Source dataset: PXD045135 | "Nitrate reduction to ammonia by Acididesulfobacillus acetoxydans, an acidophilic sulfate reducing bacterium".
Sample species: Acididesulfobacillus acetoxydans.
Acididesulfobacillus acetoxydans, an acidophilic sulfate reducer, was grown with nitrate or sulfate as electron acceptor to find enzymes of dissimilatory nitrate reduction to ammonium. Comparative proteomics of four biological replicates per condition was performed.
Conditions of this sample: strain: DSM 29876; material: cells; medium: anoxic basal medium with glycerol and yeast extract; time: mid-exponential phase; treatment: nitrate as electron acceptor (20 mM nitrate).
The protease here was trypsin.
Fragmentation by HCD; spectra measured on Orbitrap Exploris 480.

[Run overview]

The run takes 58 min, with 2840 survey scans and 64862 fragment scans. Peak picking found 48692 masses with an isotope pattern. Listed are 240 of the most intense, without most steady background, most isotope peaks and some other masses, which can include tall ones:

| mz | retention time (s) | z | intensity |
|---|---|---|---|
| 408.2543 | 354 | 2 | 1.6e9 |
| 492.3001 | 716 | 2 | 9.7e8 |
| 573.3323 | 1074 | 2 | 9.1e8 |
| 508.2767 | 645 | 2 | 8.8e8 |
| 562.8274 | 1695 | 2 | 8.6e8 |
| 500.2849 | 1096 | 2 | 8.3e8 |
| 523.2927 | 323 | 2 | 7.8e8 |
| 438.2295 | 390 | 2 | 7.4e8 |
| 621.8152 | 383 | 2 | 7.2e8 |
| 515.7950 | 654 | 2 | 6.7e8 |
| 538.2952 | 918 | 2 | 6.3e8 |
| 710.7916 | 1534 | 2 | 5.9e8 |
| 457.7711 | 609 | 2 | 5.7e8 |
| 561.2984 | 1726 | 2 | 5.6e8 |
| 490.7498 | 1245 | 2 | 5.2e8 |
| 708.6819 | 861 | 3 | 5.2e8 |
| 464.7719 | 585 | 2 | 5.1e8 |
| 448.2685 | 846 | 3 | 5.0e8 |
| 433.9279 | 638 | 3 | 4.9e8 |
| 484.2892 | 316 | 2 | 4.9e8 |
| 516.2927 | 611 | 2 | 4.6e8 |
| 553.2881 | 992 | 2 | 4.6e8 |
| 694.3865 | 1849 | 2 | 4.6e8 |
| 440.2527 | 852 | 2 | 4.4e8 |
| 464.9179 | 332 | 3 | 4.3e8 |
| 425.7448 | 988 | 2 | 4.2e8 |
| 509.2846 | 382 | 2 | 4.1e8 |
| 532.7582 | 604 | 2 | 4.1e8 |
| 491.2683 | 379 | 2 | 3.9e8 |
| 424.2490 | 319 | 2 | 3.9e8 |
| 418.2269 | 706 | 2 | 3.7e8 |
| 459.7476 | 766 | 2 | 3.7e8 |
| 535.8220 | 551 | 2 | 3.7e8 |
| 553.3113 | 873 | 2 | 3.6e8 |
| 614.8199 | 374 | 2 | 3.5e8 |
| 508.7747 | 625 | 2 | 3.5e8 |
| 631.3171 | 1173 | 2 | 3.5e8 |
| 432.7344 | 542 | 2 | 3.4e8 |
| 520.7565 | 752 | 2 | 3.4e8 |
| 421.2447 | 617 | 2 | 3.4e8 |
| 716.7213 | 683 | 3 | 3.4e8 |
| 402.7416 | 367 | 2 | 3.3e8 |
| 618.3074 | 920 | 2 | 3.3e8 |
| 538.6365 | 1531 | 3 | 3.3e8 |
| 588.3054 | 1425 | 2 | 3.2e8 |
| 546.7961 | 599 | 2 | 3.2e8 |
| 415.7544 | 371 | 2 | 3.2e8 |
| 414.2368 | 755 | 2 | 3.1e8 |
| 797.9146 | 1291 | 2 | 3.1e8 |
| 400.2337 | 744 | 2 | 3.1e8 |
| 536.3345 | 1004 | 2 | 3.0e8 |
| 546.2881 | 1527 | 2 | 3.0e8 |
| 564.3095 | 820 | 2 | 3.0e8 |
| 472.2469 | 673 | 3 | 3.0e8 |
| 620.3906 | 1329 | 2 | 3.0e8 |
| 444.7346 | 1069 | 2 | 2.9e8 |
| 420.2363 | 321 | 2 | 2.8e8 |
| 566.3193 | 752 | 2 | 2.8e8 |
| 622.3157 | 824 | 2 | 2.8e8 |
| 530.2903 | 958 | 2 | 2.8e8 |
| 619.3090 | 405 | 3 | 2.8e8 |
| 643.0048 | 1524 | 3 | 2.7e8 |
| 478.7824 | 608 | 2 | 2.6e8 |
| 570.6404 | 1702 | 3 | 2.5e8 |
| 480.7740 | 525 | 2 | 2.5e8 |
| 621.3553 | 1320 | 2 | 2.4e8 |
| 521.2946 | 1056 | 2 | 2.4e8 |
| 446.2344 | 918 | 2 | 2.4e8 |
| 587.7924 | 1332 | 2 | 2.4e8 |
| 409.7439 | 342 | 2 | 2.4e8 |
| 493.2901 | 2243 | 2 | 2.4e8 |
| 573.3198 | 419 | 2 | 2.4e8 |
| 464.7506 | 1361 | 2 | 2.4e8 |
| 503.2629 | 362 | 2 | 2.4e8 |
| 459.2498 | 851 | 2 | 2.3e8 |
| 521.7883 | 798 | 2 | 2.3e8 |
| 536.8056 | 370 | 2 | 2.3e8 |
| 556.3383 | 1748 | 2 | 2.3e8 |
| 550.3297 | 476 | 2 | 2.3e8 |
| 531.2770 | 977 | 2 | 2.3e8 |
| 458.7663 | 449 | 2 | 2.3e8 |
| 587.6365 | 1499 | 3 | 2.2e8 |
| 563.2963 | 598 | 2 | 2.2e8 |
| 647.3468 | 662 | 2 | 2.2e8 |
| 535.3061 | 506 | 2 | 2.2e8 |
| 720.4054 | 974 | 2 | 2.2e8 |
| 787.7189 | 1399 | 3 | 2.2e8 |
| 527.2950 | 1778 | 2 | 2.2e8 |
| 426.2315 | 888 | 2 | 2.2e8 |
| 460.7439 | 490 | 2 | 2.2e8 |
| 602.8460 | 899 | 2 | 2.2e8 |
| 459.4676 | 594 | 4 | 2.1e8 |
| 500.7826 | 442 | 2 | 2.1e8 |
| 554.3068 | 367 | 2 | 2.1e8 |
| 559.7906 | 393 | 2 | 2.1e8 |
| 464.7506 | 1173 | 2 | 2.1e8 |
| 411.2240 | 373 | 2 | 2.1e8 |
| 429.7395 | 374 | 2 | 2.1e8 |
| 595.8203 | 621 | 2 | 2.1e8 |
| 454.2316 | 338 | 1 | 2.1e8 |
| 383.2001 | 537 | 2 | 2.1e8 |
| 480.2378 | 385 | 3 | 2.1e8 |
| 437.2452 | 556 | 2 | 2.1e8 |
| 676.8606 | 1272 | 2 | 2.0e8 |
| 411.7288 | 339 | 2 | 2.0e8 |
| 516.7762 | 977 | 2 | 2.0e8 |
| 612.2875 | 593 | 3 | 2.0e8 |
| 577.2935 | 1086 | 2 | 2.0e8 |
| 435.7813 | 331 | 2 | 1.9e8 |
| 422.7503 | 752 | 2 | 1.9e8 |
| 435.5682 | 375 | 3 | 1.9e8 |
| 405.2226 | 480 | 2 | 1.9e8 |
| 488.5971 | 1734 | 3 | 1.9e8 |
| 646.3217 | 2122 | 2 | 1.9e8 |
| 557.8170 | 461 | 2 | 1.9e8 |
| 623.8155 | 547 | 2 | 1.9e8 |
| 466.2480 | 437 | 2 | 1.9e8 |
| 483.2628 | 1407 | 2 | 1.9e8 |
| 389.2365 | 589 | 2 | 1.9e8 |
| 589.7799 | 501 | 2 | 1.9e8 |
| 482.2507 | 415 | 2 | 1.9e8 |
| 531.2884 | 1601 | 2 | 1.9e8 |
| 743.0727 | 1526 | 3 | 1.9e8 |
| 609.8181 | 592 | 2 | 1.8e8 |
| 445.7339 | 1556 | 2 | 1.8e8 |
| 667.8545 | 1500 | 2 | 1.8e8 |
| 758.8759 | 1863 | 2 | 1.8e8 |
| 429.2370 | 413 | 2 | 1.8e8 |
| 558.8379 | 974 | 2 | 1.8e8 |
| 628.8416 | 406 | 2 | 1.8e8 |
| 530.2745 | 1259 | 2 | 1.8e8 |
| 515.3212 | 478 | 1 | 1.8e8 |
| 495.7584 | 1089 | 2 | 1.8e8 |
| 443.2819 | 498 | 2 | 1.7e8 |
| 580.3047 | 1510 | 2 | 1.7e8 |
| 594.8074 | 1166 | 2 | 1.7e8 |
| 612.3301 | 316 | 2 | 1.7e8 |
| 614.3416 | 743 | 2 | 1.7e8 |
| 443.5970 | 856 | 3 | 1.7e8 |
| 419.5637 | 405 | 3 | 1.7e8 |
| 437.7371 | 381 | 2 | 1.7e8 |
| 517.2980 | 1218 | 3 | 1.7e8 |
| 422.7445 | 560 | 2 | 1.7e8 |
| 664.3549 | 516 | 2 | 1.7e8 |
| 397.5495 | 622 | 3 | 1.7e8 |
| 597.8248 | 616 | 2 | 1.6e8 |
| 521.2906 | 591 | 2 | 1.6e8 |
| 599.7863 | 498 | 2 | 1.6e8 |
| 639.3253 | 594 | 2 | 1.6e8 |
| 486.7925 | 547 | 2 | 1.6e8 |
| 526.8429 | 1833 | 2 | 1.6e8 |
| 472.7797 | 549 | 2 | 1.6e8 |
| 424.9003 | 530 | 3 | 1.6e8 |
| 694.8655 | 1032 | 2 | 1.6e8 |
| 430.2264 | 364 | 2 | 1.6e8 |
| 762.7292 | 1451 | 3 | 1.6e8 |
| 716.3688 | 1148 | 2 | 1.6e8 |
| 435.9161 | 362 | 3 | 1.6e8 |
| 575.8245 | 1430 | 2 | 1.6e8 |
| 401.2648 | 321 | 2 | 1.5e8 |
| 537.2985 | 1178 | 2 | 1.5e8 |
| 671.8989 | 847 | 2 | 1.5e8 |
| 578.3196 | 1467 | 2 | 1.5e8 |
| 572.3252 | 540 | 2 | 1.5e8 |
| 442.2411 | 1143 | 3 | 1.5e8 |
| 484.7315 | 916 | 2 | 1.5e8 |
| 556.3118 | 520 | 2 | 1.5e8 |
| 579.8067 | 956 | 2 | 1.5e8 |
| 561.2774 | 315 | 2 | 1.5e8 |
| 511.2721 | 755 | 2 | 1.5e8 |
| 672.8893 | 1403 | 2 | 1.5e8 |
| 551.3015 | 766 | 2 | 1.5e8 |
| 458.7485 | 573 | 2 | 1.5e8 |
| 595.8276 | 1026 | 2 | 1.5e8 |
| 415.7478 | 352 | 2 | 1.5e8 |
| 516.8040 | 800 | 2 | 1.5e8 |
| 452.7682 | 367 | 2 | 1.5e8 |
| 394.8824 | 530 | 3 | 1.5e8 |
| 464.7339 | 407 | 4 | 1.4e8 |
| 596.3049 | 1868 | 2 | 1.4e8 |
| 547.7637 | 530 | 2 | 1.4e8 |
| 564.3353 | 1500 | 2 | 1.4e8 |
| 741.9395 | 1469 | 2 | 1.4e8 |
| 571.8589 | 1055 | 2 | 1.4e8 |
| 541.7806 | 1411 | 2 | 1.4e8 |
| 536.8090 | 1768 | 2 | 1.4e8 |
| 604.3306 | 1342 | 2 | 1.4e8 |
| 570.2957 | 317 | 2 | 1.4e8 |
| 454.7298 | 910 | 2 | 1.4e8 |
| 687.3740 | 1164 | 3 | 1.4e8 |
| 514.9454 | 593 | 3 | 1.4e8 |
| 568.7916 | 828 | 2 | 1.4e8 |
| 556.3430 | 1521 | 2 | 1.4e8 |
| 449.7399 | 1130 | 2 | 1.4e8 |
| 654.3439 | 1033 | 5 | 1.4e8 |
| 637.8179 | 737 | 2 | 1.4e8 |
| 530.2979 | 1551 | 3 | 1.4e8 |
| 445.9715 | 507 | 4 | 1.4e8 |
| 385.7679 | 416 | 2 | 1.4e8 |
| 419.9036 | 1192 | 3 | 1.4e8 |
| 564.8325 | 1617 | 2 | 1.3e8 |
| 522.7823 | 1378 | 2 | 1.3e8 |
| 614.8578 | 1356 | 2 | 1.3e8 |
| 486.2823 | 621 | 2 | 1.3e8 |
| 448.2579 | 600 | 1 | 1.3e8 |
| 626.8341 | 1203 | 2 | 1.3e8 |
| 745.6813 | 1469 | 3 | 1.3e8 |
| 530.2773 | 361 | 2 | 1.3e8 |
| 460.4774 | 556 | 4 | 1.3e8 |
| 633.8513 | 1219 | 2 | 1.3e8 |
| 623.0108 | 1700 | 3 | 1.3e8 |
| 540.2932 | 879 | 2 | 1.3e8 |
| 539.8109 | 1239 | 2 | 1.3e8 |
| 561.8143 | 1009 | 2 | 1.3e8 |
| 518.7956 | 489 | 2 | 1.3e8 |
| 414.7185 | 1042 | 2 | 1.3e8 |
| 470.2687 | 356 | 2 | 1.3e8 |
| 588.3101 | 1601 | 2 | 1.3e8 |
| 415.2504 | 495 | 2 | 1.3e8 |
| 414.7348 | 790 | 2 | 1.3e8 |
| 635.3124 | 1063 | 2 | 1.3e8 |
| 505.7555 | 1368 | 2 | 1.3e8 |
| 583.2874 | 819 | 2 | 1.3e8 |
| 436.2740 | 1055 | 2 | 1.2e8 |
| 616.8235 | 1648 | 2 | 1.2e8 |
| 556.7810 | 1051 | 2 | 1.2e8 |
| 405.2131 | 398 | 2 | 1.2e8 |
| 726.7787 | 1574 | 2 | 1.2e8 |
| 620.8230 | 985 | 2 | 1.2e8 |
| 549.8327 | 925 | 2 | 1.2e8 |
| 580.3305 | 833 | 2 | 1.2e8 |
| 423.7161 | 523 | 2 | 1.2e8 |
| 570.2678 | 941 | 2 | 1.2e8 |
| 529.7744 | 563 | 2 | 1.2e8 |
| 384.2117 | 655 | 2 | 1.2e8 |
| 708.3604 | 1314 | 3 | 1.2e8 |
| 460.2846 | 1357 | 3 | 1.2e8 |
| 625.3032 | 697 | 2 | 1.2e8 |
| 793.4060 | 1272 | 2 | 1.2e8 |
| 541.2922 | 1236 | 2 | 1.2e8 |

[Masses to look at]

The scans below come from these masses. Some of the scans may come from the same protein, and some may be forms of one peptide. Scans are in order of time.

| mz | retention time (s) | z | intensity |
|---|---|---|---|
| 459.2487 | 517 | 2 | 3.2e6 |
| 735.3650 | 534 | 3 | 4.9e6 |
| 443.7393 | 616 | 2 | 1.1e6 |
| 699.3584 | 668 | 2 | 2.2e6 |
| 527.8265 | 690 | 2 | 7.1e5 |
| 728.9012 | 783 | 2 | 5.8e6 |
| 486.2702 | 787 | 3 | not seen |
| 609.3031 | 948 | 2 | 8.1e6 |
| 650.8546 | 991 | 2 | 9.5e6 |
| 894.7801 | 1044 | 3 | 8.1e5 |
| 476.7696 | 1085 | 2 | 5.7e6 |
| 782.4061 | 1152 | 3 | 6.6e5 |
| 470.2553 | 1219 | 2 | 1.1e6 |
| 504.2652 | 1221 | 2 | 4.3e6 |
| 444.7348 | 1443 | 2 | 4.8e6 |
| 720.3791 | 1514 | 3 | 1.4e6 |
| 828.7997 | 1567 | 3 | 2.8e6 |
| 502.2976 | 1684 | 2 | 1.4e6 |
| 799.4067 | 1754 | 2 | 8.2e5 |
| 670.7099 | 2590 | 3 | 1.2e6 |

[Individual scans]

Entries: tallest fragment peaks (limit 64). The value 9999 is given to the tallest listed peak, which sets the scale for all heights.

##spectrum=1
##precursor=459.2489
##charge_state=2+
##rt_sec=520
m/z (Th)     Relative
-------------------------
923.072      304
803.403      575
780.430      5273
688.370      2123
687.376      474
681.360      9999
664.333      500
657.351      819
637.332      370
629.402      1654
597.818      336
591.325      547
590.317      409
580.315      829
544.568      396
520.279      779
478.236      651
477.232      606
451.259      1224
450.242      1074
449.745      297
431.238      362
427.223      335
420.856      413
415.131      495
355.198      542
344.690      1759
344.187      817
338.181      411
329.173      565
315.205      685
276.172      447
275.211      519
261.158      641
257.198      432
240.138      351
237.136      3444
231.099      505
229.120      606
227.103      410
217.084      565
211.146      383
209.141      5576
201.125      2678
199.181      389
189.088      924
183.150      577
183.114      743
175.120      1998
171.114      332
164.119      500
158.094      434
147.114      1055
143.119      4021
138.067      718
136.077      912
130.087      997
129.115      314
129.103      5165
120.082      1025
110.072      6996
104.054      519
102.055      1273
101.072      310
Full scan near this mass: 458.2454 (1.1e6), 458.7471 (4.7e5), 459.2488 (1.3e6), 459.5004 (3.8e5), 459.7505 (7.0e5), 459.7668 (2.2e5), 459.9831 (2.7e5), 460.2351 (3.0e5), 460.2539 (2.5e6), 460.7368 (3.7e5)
ID: HVTELYR (confidence 0.99)
Source protein: Arginine utilization regulatory protein RocR (DEACI_1137, A0A8S0WMF0)
Identified fragments: 102.06 = immonium E | 110.07 = immonium H | 129.12 = immonium R | 136.08 = immonium Y | 158.09 = y1-NH3 | 175.12 = y1 | 183.11 = internal-VT-H2O | 201.13 = internal-VT | 209.14 = a2 | 231.10 = internal-TE | 237.14 = b2 | 338.18 = b3 | 450.24 = precursor-H2O(2+) | 580.32 = b5 | 664.33 = y5-NH3 | 681.36 = y5 | 780.43 = y6

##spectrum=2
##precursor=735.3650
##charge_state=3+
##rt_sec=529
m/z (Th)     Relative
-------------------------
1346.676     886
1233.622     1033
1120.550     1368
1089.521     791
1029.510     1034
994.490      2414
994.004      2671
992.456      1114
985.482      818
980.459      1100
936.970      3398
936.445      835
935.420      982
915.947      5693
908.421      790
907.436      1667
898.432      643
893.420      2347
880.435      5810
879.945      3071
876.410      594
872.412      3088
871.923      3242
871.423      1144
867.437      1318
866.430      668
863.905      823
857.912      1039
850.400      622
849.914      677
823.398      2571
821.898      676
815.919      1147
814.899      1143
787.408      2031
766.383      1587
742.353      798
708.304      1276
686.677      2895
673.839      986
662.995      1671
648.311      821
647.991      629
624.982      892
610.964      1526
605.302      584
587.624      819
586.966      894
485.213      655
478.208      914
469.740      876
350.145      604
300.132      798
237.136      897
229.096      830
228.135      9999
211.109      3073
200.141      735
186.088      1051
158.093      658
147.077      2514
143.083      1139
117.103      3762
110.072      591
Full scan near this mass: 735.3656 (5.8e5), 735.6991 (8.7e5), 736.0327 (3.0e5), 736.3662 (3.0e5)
ID: VQPDHQTEGKPVGSIGQNNAAG (confidence 0.90)
Source protein: DUF1440 domain-containing protein (DEACI_0773, A0A8S0W899)
Identified fragments: 110.07 = immonium H | 147.08 = y2 | 200.14 = a2 | 211.11 = b2-NH3 | 228.14 = b2 | 300.13 = internal-GQN | 478.21 = internal-QPDH | 708.30 = internal-PDHQTE | 787.41 = b15(2+) | 815.92 = b16(2+) | 871.42 = b17-NH3(2+) | 879.95 = b17(2+) | 907.44 = a8 | 935.42 = b8 | 936.97 = b18(2+) | 980.46 = y20-NH3(2+) | 985.48 = b19-NH3(2+) | 992.46 = b9 | 994.00 = b19(2+) | 1029.51 = b20(2+) | 1120.55 = b10

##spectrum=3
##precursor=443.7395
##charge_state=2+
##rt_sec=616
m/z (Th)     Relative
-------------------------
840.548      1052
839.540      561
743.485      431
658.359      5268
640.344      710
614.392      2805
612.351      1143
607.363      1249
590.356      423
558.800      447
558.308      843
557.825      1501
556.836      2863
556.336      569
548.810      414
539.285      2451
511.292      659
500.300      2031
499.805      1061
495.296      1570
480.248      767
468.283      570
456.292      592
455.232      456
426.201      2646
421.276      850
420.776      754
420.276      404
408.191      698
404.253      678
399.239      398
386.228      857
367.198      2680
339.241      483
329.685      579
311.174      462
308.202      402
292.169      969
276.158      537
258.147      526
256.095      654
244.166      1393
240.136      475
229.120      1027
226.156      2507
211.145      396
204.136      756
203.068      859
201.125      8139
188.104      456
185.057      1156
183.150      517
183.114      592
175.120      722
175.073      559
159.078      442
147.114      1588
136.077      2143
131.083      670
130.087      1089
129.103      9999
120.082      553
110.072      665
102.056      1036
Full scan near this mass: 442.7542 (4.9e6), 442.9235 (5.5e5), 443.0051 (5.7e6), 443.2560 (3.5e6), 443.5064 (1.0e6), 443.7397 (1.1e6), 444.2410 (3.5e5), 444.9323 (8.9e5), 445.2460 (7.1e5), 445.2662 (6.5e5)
ID: DLYKYGK (confidence 0.99)
Source protein: glutamate synthase (NADPH) (DEACI_1341, A0A8S0W2H4)
Identified fragments: 129.10 = y1-H2O | 130.09 = y1-NH3 | 136.08 = immonium Y | 147.11 = y1 | 201.13 = a2 | 204.14 = y2 | 229.12 = b2 | 329.69 = y5(2+) | 367.20 = y3 | 386.23 = y6(2+) | 455.23 = internal-YKY | 495.30 = y4 | 658.36 = y5

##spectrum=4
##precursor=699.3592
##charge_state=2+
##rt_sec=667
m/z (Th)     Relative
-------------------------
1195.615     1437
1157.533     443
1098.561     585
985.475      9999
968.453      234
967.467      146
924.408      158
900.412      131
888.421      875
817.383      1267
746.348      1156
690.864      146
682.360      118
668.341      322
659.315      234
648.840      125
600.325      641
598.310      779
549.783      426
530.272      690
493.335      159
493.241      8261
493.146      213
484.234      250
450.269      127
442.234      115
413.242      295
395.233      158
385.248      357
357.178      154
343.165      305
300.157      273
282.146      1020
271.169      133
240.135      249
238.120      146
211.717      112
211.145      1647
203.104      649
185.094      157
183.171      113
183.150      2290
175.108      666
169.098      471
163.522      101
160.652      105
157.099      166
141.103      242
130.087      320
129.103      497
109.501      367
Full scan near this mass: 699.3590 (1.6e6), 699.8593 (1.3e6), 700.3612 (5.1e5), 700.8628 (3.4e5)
ID: TTPLPAASEGGSGPR (confidence 0.99)
Source protein: Arginine utilization regulatory protein RocR (DEACI_1137, A0A8S0WMF0)
Identified fragments: 141.10 = internal-PA-CO | 169.10 = internal-PA | 175.11 = a2 | 183.15 = internal-PL-CO | 185.09 = b2-H2O | 203.10 = b2 | 211.15 = internal-PL | 240.14 = internal-PAA | 282.15 = b3-H2O | 300.16 = b3 | 385.25 = a4 | 395.23 = b4-H2O | 413.24 = b4 | 484.23 = y11-H2O(2+) | 493.24 = y11(2+) | 530.27 = y6 | 549.78 = y12(2+) | 598.31 = y13(2+) | 648.84 = y14(2+) | 659.32 = y7 | 746.35 = y8 | 817.38 = y9 | 888.42 = y10 | 967.47 = y11-H2O | 968.45 = y11-NH3 | 985.48 = y11 | 1098.56 = y12 | 1195.62 = y13

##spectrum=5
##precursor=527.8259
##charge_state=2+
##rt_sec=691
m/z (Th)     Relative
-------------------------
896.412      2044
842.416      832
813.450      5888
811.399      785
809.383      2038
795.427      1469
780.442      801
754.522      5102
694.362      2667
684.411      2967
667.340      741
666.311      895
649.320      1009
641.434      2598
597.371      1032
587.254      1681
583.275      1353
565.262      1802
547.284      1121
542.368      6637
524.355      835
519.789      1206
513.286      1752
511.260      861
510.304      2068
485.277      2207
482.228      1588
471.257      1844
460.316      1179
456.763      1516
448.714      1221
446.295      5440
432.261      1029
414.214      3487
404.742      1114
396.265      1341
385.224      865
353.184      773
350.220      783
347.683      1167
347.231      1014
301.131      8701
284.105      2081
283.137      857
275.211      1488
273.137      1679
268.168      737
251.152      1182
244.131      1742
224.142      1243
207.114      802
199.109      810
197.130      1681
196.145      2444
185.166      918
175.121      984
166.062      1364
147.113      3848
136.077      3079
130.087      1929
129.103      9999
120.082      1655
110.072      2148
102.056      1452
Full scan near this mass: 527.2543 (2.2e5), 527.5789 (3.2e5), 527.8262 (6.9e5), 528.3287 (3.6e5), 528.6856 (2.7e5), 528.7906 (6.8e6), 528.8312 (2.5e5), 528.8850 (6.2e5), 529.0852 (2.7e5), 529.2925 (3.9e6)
ID: YHLVPGLKK (confidence 0.99)
Source protein: Uncharacterized protein (DEACI_2983, A0A8S0W938)
Identified fragments: 110.07 = immonium H | 129.10 = y1-H2O | 130.09 = y1-NH3 | 136.08 = immonium Y | 147.11 = y1 | 268.17 = internal-PGL | 273.14 = a2 | 275.21 = y2 | 301.13 = b2 | 350.22 = internal-HLV | 396.27 = internal-PGLK | 414.21 = b3 | 446.30 = y8(2+) | 513.29 = b4 | 542.37 = y5 | 641.43 = y6 | 754.52 = y7 | 780.44 = b7
Further peaks fit a co-eluting peptide: SGVESHLSLK/2 at m/z 528.79, with 244.13 = b3 | 347.23 = y3 | 460.32 = y4 | 597.37 = y5 | 684.41 = y6 | 813.45 = y7

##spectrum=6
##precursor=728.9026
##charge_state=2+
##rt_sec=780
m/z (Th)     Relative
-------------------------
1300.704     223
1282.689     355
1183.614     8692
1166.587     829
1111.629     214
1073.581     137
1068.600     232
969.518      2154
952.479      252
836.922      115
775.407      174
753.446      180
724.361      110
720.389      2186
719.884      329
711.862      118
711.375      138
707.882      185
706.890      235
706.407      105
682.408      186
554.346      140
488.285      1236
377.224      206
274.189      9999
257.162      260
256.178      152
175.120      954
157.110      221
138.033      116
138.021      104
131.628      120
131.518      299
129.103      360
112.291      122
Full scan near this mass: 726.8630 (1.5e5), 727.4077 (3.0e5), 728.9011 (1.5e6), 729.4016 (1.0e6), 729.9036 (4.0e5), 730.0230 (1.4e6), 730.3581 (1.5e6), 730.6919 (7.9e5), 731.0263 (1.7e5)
ID: RVQGIQATDVDVR (confidence 0.99)
Source protein: UPF0272 protein DICTH 1434 (DEACI_2547, A0A8S0XXN3)
Identified fragments: 157.11 = y1-H2O | 175.12 = y1 | 256.18 = b2 | 257.16 = y2-NH3 | 274.19 = y2 | 377.22 = b7(2+) | 488.29 = y4 | 554.35 = b5 | 682.41 = b6 | 719.88 = precursor-H2O(2+) | 720.39 = precursor-NH3(2+) | 753.45 = b7 | 775.41 = y7 | 952.48 = b9-NH3 | 969.52 = b9 | 1068.60 = b10 | 1073.58 = y10 | 1166.59 = b11-NH3 | 1183.61 = b11 | 1282.69 = b12 | 1300.70 = y12

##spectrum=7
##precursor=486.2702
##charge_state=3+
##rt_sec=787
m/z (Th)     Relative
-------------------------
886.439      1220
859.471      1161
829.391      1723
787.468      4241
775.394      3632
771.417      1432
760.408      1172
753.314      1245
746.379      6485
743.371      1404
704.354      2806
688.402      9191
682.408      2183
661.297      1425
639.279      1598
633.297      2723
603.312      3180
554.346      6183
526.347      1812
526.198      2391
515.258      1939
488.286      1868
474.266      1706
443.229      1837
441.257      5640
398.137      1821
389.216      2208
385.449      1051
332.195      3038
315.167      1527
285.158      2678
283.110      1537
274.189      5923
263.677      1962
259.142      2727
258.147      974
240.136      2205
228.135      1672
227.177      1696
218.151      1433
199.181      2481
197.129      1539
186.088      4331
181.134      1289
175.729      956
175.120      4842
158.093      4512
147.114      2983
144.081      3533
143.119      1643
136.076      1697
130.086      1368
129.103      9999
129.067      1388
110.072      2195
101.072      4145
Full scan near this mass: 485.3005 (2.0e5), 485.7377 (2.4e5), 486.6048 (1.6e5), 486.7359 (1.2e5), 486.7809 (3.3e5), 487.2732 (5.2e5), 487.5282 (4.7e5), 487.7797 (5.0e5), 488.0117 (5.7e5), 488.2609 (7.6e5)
Same neutral mass as scan 6, in a different charge state and at about the same time. The peaks in common include that scan's b5, b6, y1, y2, y4 and y7.
ID: RVQGIQATDVDVR (confidence 0.99)
Source protein: UPF0272 protein DICTH 1434 (DEACI_2547, A0A8S0XXN3)
Identified fragments: 101.07 = immonium Q | 158.09 = y1-NH3 | 175.12 = y1 | 274.19 = y2 | 285.16 = internal-VQG | 389.22 = y3 | 441.26 = b4 | 443.23 = y8-H2O(2+) | 488.29 = y4 | 526.35 = a5 | 554.35 = b5 | 603.31 = y5 | 682.41 = b6 | 704.35 = y6 | 775.39 = y7 | 886.44 = y8-NH3

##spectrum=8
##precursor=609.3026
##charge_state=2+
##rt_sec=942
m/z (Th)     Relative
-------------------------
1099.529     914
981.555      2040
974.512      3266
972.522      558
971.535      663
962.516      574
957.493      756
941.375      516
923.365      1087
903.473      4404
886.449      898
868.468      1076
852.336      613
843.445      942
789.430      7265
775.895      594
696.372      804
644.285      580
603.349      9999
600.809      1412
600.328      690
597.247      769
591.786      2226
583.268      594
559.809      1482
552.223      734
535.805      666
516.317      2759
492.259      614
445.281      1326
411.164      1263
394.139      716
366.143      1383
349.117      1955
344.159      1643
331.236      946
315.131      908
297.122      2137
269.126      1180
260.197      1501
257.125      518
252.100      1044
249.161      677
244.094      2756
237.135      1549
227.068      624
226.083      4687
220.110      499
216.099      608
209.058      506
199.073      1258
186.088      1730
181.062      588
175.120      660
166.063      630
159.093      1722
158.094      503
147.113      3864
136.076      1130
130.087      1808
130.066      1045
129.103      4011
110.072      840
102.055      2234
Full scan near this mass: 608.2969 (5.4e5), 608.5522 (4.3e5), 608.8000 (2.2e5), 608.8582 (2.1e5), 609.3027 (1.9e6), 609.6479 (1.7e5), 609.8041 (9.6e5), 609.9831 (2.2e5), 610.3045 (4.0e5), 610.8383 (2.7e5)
ID: ENANWSANAIK (confidence 0.99)
Source protein: glutamate synthase (NADPH) (DEACI_1341, A0A8S0W2H4)
Identified fragments: 102.06 = a1 | 129.10 = y1-H2O | 130.09 = y1-NH3 | 147.11 = y1 | 158.09 = internal-NA-CO | 159.09 = immonium W | 186.09 = internal-NA | 216.10 = a2 | 226.08 = b2-H2O | 227.07 = b2-NH3 | 244.09 = b2 | 257.13 = internal-ANA | 260.20 = y2 | 297.12 = b3-H2O | 315.13 = b3 | 331.24 = y3 | 344.16 = internal-SANA | 411.16 = b4-H2O | 445.28 = y4 | 516.32 = y5 | 597.25 = b5-H2O | 603.35 = y6 | 789.43 = y7 | 886.45 = y8-NH3 | 903.47 = y8 | 941.38 = b9-NH3 | 957.49 = y9-NH3 | 974.51 = y9

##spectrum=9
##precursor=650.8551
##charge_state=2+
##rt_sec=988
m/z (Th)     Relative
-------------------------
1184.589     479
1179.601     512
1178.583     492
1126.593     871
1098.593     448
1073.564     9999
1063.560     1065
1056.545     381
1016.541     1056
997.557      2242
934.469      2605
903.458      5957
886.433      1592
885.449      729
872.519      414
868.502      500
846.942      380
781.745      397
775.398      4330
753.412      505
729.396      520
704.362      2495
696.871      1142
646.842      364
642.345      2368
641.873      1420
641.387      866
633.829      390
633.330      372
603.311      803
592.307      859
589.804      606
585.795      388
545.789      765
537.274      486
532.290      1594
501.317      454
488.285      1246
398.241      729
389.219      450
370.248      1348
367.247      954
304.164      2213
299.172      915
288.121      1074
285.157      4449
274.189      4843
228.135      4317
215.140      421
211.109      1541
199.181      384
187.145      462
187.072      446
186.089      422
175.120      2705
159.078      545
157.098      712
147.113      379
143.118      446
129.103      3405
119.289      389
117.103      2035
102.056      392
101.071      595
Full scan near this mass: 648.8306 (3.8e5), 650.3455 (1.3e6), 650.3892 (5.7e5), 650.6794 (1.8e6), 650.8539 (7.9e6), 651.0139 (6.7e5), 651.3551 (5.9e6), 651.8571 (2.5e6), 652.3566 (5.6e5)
Against scan 7, this peptide measures about 156.09 Da lighter. Recurring here: scan 7's y1, y2, y3, y4, y5, y6 and y7. Shifted by that mass: that scan's b4 to 285.16 (b3 here).
ID: VQGIQATDVDVR (confidence 0.90)
Source protein: UPF0272 protein DICTH 1434 (DEACI_2547, A0A8S0XXN3)
Identified fragments: 101.07 = immonium Q | 175.12 = y1 | 186.09 = internal-QG | 211.11 = b2-NH3 | 228.14 = b2 | 274.19 = y2 | 285.16 = b3 | 288.12 = internal-ATD | 299.17 = internal-QGI | 370.25 = a4 | 389.22 = y3 | 398.24 = b4 | 488.29 = y4 | 592.31 = y11-H2O(2+) | 603.31 = y5 | 704.36 = y6 | 775.40 = y7 | 885.45 = y8-H2O | 886.43 = y8-NH3 | 903.46 = y8 | 1016.54 = y9 | 1056.55 = y10-NH3 | 1073.56 = y10 | 1184.59 = y11-NH3

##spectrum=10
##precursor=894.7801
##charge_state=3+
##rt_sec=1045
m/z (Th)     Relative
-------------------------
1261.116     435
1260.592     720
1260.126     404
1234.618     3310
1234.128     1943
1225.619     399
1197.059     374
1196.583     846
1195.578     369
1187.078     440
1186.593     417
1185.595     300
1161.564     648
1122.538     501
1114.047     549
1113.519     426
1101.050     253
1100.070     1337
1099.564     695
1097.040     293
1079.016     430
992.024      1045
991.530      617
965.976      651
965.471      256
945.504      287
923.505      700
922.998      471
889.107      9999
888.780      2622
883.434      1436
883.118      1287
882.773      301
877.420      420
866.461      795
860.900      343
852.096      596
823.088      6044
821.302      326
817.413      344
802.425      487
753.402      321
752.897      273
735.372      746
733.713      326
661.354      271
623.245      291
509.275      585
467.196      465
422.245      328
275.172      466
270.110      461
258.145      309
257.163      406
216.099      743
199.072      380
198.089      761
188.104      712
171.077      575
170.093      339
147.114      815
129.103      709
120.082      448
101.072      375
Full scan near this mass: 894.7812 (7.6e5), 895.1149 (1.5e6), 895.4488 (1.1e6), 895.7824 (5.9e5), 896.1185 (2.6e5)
ID: QSPGDSEHLQVSQTSRPIPESFQK (confidence 0.99)
Source protein: Arginine utilization regulatory protein RocR (DEACI_1137, A0A8S0WMF0)
Identified fragments: 101.07 = a1 | 120.08 = immonium F | 129.10 = y1-H2O | 147.11 = y1 | 188.10 = a2 | 198.09 = b2-H2O | 199.07 = b2-NH3 | 216.10 = b2 | 257.16 = y2-H2O | 258.15 = y2-NH3 | 270.11 = internal-PGD | 275.17 = y2 | 422.25 = y3 | 467.20 = b5-H2O | 509.28 = y4 | 623.25 = internal-PGDSEH | 735.37 = y6 | 752.90 = y13(2+) | 753.40 = y13(2+)+i | 802.43 = y14(2+) | 821.30 = b8-NH3 | 823.09 = y22(3+) | 852.10 = y23(3+) | 860.90 = b16-NH3(2+) | 866.46 = y15(2+) | 888.78 = precursor-H2O(3+) | 889.11 = precursor-NH3(3+) | 923.00 = y16(2+) | 923.51 = y16(2+)+i | 945.50 = y8 | 965.47 = b18-H2O(2+) | 965.98 = b18-NH3(2+) | 991.53 = y17(2+) | 992.02 = y17(2+)+i | 1079.02 = b20-NH3(2+) | 1099.56 = y19(2+) | 1100.07 = y19(2+)+i | 1122.54 = b21-NH3(2+) | 1185.60 = y21(2+) | 1195.58 = b22-H2O(2+) | 1225.62 = y22-NH3(2+) | 1234.13 = y22(2+)

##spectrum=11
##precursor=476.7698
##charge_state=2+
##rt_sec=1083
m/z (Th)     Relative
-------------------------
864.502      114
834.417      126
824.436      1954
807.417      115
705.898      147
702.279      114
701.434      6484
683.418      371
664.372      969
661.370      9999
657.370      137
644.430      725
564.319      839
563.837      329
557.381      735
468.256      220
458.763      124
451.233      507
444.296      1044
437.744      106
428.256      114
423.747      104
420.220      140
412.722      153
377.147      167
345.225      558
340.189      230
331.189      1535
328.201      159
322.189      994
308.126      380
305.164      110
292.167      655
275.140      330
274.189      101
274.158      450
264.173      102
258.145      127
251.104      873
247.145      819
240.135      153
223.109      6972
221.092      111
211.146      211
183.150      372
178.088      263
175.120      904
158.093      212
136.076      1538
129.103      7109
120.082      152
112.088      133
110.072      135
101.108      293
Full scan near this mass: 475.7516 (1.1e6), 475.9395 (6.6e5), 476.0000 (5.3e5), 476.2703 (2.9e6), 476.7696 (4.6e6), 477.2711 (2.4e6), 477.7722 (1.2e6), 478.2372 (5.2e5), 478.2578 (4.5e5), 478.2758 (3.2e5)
ID: KYPLEFR (confidence 0.99)
Source protein: glutamate synthase (NADPH) (DEACI_1341, A0A8S0W2H4)
Identified fragments: 101.11 = a1 | 112.09 = immonium R-NH3 | 120.08 = immonium F | 136.08 = immonium Y | 158.09 = y1-NH3 | 175.12 = y1 | 183.15 = internal-PL-CO | 211.15 = internal-PL | 264.17 = a2 | 274.16 = b2-H2O | 275.14 = b2-NH3 | 292.17 = b2 | 305.16 = y2-NH3 | 322.19 = y2 | 331.19 = y5(2+) | 340.19 = internal-PLE | 412.72 = y6(2+) | 451.23 = y3 | 468.26 = precursor-NH3(2+) | 564.32 = y4 | 661.37 = y5 | 824.44 = y6

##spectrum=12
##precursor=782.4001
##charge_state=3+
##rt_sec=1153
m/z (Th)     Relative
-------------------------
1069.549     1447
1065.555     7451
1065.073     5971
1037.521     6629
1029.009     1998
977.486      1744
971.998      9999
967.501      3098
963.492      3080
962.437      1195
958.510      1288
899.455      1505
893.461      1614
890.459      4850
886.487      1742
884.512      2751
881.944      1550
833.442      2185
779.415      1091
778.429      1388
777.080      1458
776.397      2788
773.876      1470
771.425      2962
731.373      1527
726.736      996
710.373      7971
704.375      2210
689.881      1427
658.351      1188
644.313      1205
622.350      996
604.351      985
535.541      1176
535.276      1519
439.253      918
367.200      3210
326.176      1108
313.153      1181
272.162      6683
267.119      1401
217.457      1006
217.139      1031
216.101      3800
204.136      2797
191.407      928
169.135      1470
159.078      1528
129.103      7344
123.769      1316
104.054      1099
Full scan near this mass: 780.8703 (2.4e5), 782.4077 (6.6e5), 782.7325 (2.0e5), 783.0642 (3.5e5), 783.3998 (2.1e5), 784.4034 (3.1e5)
Against scan 3, the neutral mass is about 1458.71 Da heavier. Shared peaks include that scan's y2, y3 and y5.
ID: TGIMYNTGEGGLHKDLYKYGK (confidence 0.99)
Source protein: glutamate synthase (NADPH) (DEACI_1341, A0A8S0W2H4)
Identified fragments: 104.05 = immonium M | 129.10 = y1-H2O | 159.08 = b2 | 204.14 = y2 | 216.10 = internal-NT | 272.16 = b3 | 367.20 = y3 | 658.35 = y5 | 689.88 = y12(2+) | 776.40 = precursor-H2O(3+) | 833.44 = y15(2+) | 881.94 = y16-NH3(2+) | 890.46 = y16(2+) | 963.49 = y17-NH3(2+) | 972.00 = y17(2+) | 1029.01 = y18-NH3(2+) | 1037.52 = y18(2+)
Further peaks fit a co-eluting peptide: ERIMAAVLPEKDVDGVHPVNR/3 at m/z 782.42, with 622.35 = y5 | 771.43 = b7 | 884.51 = b8 | 893.46 = y8

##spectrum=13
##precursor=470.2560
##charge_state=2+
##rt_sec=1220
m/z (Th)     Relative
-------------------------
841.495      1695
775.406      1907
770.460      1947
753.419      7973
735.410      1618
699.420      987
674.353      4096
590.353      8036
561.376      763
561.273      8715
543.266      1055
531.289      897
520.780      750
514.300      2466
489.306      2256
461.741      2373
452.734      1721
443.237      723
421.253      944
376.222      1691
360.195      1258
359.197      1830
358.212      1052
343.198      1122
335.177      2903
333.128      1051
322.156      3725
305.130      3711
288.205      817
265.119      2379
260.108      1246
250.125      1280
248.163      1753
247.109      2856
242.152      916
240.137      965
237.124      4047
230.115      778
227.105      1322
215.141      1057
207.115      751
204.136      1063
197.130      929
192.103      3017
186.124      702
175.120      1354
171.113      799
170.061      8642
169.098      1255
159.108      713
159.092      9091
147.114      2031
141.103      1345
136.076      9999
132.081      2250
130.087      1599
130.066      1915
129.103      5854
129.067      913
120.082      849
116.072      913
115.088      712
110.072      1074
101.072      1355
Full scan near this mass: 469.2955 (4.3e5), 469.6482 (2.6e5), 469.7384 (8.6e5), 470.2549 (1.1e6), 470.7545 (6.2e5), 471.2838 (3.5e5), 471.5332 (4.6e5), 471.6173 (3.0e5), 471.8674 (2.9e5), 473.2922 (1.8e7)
ID: WYTLQTK (confidence 0.99)
Source protein: Arginine utilization regulatory protein RocR (DEACI_1137, A0A8S0WMF0)
Identified fragments: 101.07 = immonium Q | 129.10 = y1-H2O | 130.09 = y1-NH3 | 136.08 = immonium Y | 147.11 = y1 | 159.09 = immonium W | 248.16 = y2 | 322.16 = a2 | 343.20 = internal-TLQ | 358.21 = y3-H2O | 359.20 = y3-NH3 | 376.22 = y3 | 461.74 = precursor-NH3(2+) | 489.31 = y4 | 590.35 = y5 | 735.41 = y6-H2O | 753.42 = y6

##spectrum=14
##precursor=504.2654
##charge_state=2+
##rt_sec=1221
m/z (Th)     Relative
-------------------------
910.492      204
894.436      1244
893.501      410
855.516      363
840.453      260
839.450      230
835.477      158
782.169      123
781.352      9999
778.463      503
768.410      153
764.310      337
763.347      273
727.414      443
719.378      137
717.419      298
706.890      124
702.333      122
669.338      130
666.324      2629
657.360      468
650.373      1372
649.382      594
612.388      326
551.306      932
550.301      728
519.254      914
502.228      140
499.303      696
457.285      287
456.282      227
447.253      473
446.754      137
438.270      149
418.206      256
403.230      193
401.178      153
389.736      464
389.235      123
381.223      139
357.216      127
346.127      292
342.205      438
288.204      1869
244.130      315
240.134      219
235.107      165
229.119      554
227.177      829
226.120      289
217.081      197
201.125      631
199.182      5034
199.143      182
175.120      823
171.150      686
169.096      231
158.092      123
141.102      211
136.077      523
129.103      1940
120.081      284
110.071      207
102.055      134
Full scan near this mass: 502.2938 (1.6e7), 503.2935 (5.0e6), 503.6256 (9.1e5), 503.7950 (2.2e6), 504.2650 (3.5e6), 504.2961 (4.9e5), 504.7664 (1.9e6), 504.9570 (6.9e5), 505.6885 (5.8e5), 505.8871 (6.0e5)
ID: LIDFTNER (confidence 0.99)
Source protein: Uncharacterized protein (DEACI_2983, A0A8S0W938)
Identified fragments: 102.06 = immonium E | 120.08 = immonium F | 158.09 = y1-NH3 | 175.12 = y1 | 199.18 = a2 | 227.18 = b2 | 342.21 = b3 | 401.18 = y3-NH3 | 418.21 = y3 | 502.23 = y4-NH3 | 519.25 = y4 | 666.32 = y5 | 763.35 = y6-H2O | 781.35 = y6 | 894.44 = y7
Further peaks fit a co-eluting peptide: LDKVFDLR/2 at m/z 503.29, with 229.12 = b2 | 288.20 = y2 | 357.22 = b3 | 403.23 = y3 | 456.28 = b4 | 550.30 = y4

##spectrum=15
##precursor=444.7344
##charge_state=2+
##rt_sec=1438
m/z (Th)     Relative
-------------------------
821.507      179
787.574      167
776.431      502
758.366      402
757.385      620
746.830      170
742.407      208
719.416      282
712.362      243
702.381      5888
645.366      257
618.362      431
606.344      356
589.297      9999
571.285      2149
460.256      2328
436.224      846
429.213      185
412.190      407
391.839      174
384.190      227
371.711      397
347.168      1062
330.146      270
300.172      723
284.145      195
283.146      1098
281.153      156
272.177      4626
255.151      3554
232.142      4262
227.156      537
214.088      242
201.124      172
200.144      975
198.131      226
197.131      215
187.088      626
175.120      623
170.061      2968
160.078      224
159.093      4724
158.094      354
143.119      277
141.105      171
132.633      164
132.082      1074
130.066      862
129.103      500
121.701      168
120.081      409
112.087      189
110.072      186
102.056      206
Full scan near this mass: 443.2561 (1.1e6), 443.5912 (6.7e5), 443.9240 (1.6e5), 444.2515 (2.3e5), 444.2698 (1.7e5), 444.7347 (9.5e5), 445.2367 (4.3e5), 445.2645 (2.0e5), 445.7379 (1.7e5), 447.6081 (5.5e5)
ID: WLEIDGR (confidence 0.99)
Source protein: DUF1440 domain-containing protein (DEACI_0773, A0A8S0W899)
Identified fragments: 102.06 = immonium E | 112.09 = immonium R-NH3 | 158.09 = y1-NH3 | 159.09 = immonium W | 175.12 = y1 | 232.14 = y2 | 272.18 = a2 | 300.17 = b2 | 330.15 = y3-NH3 | 347.17 = y3 | 429.21 = b3 | 436.22 = precursor-NH3(2+) | 460.26 = y4 | 571.29 = y5-H2O | 589.30 = y5 | 702.38 = y6

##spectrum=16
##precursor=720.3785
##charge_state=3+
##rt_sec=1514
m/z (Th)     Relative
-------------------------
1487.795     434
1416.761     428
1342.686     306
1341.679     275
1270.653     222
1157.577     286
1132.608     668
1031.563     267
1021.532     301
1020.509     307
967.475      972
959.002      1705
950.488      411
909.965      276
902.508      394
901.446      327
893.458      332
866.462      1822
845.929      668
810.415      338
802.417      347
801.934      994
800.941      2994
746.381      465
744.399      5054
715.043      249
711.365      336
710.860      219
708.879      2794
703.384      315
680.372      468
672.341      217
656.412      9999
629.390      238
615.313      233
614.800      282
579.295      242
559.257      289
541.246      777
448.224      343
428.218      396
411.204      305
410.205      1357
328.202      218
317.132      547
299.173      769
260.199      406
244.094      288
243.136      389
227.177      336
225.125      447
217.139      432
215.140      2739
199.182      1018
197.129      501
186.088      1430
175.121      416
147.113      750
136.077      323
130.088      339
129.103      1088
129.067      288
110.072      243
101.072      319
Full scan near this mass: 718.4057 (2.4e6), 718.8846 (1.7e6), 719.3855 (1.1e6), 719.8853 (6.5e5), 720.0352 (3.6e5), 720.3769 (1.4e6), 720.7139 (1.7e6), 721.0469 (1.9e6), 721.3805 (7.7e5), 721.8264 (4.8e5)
ID: EIGQMIAGGGLTETARENALK (confidence 0.99)
Source protein: UPF0272 protein DICTH 1434 (DEACI_2547, A0A8S0XXN3)
Identified fragments: 101.07 = immonium Q | 129.07 = internal-AG | 129.10 = y1-H2O | 130.09 = y1-NH3 | 147.11 = y1 | 186.09 = internal-GQ | 215.14 = a2 | 225.13 = b2-H2O | 243.14 = b2 | 244.09 = internal-EN | 260.20 = y2 | 299.17 = internal-IGQ | 317.13 = internal-GQM | 410.21 = b4-H2O | 428.22 = b4 | 541.25 = b5-H2O | 559.26 = b5 | 672.34 = b6 | 680.37 = y13(2+) | 708.88 = y14(2+) | 744.40 = y15(2+) | 800.94 = y16(2+) | 866.46 = y17(2+) | 902.51 = y8 | 950.49 = y19-NH3(2+) | 959.00 = y19(2+) | 1031.56 = y9 | 1132.61 = y10 | 1416.76 = y14 | 1487.80 = y15

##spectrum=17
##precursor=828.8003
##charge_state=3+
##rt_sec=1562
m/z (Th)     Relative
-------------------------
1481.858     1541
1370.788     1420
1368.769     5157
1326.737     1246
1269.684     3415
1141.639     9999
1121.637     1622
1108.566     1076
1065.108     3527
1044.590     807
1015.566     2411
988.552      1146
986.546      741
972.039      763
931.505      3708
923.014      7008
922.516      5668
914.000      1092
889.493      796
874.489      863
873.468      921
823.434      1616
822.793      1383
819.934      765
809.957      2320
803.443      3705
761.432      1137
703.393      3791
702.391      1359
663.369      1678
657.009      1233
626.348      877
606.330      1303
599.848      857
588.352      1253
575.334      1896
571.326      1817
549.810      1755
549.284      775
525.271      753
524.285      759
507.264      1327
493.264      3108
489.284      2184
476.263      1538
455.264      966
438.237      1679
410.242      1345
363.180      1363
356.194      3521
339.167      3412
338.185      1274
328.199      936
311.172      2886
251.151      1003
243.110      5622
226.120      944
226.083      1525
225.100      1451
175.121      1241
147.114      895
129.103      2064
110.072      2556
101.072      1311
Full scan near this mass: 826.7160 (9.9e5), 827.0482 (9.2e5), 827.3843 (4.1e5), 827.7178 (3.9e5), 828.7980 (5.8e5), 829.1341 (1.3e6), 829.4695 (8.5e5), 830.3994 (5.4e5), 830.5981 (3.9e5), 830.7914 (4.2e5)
ID: QNIVSVPQHIVQPLQTNVTVNR (confidence 0.99)
Source protein: Spore coat protein D (DEACI_2368, A0A8S0WYW3)
Identified fragments: 101.07 = a1 | 110.07 = immonium H | 175.12 = y1 | 225.10 = b2-H2O | 226.08 = b2-NH3 | 226.12 = internal-PQ | 243.11 = b2 | 251.15 = internal-HI | 328.20 = a3 | 338.19 = b3-H2O | 339.17 = b3-NH3 | 356.19 = b3 | 363.18 = internal-PQH | 438.24 = b4-NH3 | 455.26 = b4 | 476.26 = internal-PQHI | 489.28 = y4 | 493.26 = b9-H2O(2+) | 524.29 = b5-H2O | 525.27 = b5-NH3 | 549.81 = b10-H2O(2+) | 571.33 = y10(2+) | 575.33 = internal-PQHIV | 588.35 = y5 | 599.85 = b11-NH3(2+) | 626.35 = y11-H2O(2+) | 663.37 = b12-H2O(2+) | 702.39 = y6 | 703.39 = internal-PQHIVQ | 803.44 = y7 | 809.96 = y14(2+) | 822.79 = precursor-H2O(3+) | 914.00 = y16-NH3(2+) | 922.52 = y16(2+) | 923.01 = y16(2+)+i | 931.51 = y8 | 972.04 = y17(2+) | 1015.57 = y18(2+) | 1044.59 = y9 | 1065.11 = y19(2+) | 1121.64 = y20(2+) | 1141.64 = y10 | 1269.68 = y11 | 1326.74 = b12-NH3 | 1368.77 = y12 | 1481.86 = y13

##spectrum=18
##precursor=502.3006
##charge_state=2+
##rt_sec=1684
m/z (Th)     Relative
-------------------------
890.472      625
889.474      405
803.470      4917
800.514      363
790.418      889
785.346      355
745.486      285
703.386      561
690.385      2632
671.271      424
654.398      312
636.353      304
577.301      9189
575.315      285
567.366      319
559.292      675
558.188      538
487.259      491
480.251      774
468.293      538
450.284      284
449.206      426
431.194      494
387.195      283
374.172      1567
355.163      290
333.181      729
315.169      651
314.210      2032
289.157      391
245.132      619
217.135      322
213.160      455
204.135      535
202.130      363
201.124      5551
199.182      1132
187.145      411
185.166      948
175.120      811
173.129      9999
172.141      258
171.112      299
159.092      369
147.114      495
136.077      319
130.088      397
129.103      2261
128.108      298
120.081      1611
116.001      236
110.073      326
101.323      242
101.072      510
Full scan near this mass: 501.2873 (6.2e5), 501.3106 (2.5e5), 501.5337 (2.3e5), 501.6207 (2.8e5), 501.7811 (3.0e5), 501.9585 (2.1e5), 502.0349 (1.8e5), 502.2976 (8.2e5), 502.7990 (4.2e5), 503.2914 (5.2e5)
ID: TVLLPFEGK (confidence 0.99)
Source protein: Uncharacterized protein (DEACI_2983, A0A8S0W938)
Identified fragments: 120.08 = immonium F | 129.10 = y1-H2O | 130.09 = y1-NH3 | 147.11 = y1 | 173.13 = a2 | 185.17 = internal-VL-CO | 201.12 = b2 | 202.13 = b2+i | 204.14 = y2 | 213.16 = internal-VL | 217.14 = internal-PF-CO | 245.13 = internal-PF | 289.16 = y5(2+) | 314.21 = b3 | 315.17 = y3-H2O | 333.18 = y3 | 374.17 = internal-PFE | 431.19 = internal-PFEG | 480.25 = y4 | 487.26 = internal-LPFE | 559.29 = y5-H2O | 577.30 = y5 | 690.39 = y6 | 803.47 = y7

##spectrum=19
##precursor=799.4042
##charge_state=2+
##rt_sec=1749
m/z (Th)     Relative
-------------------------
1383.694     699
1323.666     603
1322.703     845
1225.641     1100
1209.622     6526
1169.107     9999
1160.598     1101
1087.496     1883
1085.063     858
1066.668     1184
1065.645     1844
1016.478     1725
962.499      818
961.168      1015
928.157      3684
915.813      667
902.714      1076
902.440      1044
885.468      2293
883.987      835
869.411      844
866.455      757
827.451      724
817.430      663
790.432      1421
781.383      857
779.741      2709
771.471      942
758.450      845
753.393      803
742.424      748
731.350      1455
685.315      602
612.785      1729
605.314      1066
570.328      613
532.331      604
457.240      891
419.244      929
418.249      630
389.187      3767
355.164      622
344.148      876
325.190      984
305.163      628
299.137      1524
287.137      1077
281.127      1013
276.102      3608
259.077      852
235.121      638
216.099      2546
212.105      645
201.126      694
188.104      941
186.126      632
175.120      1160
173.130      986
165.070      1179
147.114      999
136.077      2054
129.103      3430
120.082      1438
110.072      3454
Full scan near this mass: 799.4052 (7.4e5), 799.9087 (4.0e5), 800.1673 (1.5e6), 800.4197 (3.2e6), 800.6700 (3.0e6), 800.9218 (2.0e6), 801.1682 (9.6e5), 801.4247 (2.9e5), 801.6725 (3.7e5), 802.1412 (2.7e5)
ID: M[Oxidation]QLPQEDVALFYK (confidence 0.90)
Source protein: Uncharacterized protein (DEACI_2983, A0A8S0W938)
Identified fragments: 120.08 = immonium F | 129.10 = y1-H2O | 136.08 = immonium Y | 147.11 = y1 | 212.11 = b2-CH4SO | 259.08 = b2-NH3 | 276.10 = b2 | 325.19 = b3-CH4SO | 344.15 = internal-EDV | 355.16 = internal-PQE | 389.19 = b3 | 570.33 = y4 | 605.31 = y10(2+) | 1209.62 = y10 | 1322.70 = y11

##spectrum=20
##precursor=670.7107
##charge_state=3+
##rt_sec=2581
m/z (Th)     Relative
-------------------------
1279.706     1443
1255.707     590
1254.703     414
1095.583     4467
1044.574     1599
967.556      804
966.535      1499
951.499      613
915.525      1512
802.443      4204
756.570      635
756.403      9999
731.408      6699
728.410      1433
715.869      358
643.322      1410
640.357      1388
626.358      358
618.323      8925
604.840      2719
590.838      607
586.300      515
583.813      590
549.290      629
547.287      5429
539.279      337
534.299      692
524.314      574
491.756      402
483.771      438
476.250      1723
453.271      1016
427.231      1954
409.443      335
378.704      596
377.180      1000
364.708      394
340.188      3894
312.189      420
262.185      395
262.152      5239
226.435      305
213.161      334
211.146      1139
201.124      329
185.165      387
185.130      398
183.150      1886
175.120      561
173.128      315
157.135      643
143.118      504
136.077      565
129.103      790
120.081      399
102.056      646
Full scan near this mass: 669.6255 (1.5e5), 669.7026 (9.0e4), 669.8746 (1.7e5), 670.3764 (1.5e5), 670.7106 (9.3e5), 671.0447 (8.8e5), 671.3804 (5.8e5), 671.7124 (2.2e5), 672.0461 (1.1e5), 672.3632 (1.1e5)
ID: TRDNVGLPIELALAAVDSR (confidence 0.99)
Source protein: glutamate synthase (NADPH) (DEACI_1341, A0A8S0W2H4)
Identified fragments: 102.06 = immonium E | 157.14 = internal-LA-CO | 175.12 = y1 | 183.15 = internal-LP-CO | 185.13 = internal-LA | 211.15 = internal-LP | 262.15 = y2 | 340.19 = internal-PIE | 377.18 = y3 | 378.70 = b7(2+) | 427.23 = b8(2+) | 453.27 = internal-LPIE | 476.25 = y4 | 483.77 = b9(2+) | 524.31 = internal-PIELA | 547.29 = y5 | 586.30 = b5 | 604.84 = b11(2+) | 618.32 = y6 | 640.36 = b12(2+) | 643.32 = b6 | 728.41 = a7 | 731.41 = y7 | 756.40 = b7 | 802.44 = y8 | 915.53 = y9 | 966.54 = b9 | 1044.57 = y10 | 1095.58 = b10 | 1254.70 = y12 | 1255.71 = y12+i | 1279.71 = b12

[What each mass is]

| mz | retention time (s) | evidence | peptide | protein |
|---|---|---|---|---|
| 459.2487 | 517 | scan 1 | HVTELYR | Arginine utilization regulatory protein RocR (A0A8S0WMF0) |
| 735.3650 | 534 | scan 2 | VQPDHQTEGKPVGSIGQNNAAG | DUF1440 domain-containing protein (A0A8S0W899) |
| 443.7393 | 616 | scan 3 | DLYKYGK | glutamate synthase (NADPH) (A0A8S0W2H4) |
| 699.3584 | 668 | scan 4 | TTPLPAASEGGSGPR | Arginine utilization regulatory protein RocR (A0A8S0WMF0) |
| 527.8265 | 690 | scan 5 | YHLVPGLKK | Uncharacterized protein (A0A8S0W938) |
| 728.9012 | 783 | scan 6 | RVQGIQATDVDVR | UPF0272 protein DICTH 1434 (A0A8S0XXN3) |
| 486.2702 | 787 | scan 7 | RVQGIQATDVDVR | UPF0272 protein DICTH 1434 (A0A8S0XXN3) |
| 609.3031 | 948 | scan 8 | ENANWSANAIK | glutamate synthase (NADPH) (A0A8S0W2H4) |
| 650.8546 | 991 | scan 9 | VQGIQATDVDVR | UPF0272 protein DICTH 1434 (A0A8S0XXN3) |
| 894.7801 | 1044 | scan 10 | QSPGDSEHLQVSQTSRPIPESFQK | Arginine utilization regulatory protein RocR (A0A8S0WMF0) |
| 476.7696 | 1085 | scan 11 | KYPLEFR | glutamate synthase (NADPH) (A0A8S0W2H4) |
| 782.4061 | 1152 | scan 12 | TGIMYNTGEGGLHKDLYKYGK | glutamate synthase (NADPH) (A0A8S0W2H4) |
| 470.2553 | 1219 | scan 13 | WYTLQTK | Arginine utilization regulatory protein RocR (A0A8S0WMF0) |
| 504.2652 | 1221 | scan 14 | LIDFTNER | Uncharacterized protein (A0A8S0W938) |
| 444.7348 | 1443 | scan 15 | WLEIDGR | DUF1440 domain-containing protein (A0A8S0W899) |
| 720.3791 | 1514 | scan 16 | EIGQMIAGGGLTETARENALK | UPF0272 protein DICTH 1434 (A0A8S0XXN3) |
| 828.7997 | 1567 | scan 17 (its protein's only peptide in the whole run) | QNIVSVPQHIVQPLQTNVTVNR | Spore coat protein D (A0A8S0WYW3) (rests on one peptide) |
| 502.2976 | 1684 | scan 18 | TVLLPFEGK | Uncharacterized protein (A0A8S0W938) |
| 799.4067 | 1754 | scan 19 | M[Oxidation]QLPQEDVALFYK | Uncharacterized protein (A0A8S0W938) |
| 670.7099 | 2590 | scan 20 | TRDNVGLPIELALAAVDSR | glutamate synthase (NADPH) (A0A8S0W2H4) |

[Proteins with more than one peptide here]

- Scans 1, 4, 10 and 13: 4 peptides of Arginine utilization regulatory protein RocR (DEACI_1137, A0A8S0WMF0). These scans cover residues 69-75, 146-176 and 502-516 of its 570 residues.
- Scans 2 and 15: 2 peptides of DUF1440 domain-containing protein (DEACI_0773, A0A8S0W899). These scans cover residues 35-41 and 165-186 of its 186 residues.
- Scans 3, 8, 11, 12 and 20: 5 peptides of glutamate synthase (NADPH) (DEACI_1341, A0A8S0W2H4). These scans cover residues 69-86, 193-213 and 347-365 of its 500 residues.
- Scans 5, 14, 18 and 19: 4 peptides of Uncharacterized protein (DEACI_2983, A0A8S0W938). These scans cover residues 1-13, 18-34 and 133-141 of its 180 residues.
- Scans 6, 7, 9 and 16: 3 peptides of UPF0272 protein DICTH 1434 (DEACI_2547, A0A8S0XXN3). These scans cover residues 51-63 and 80-100 of its 241 residues.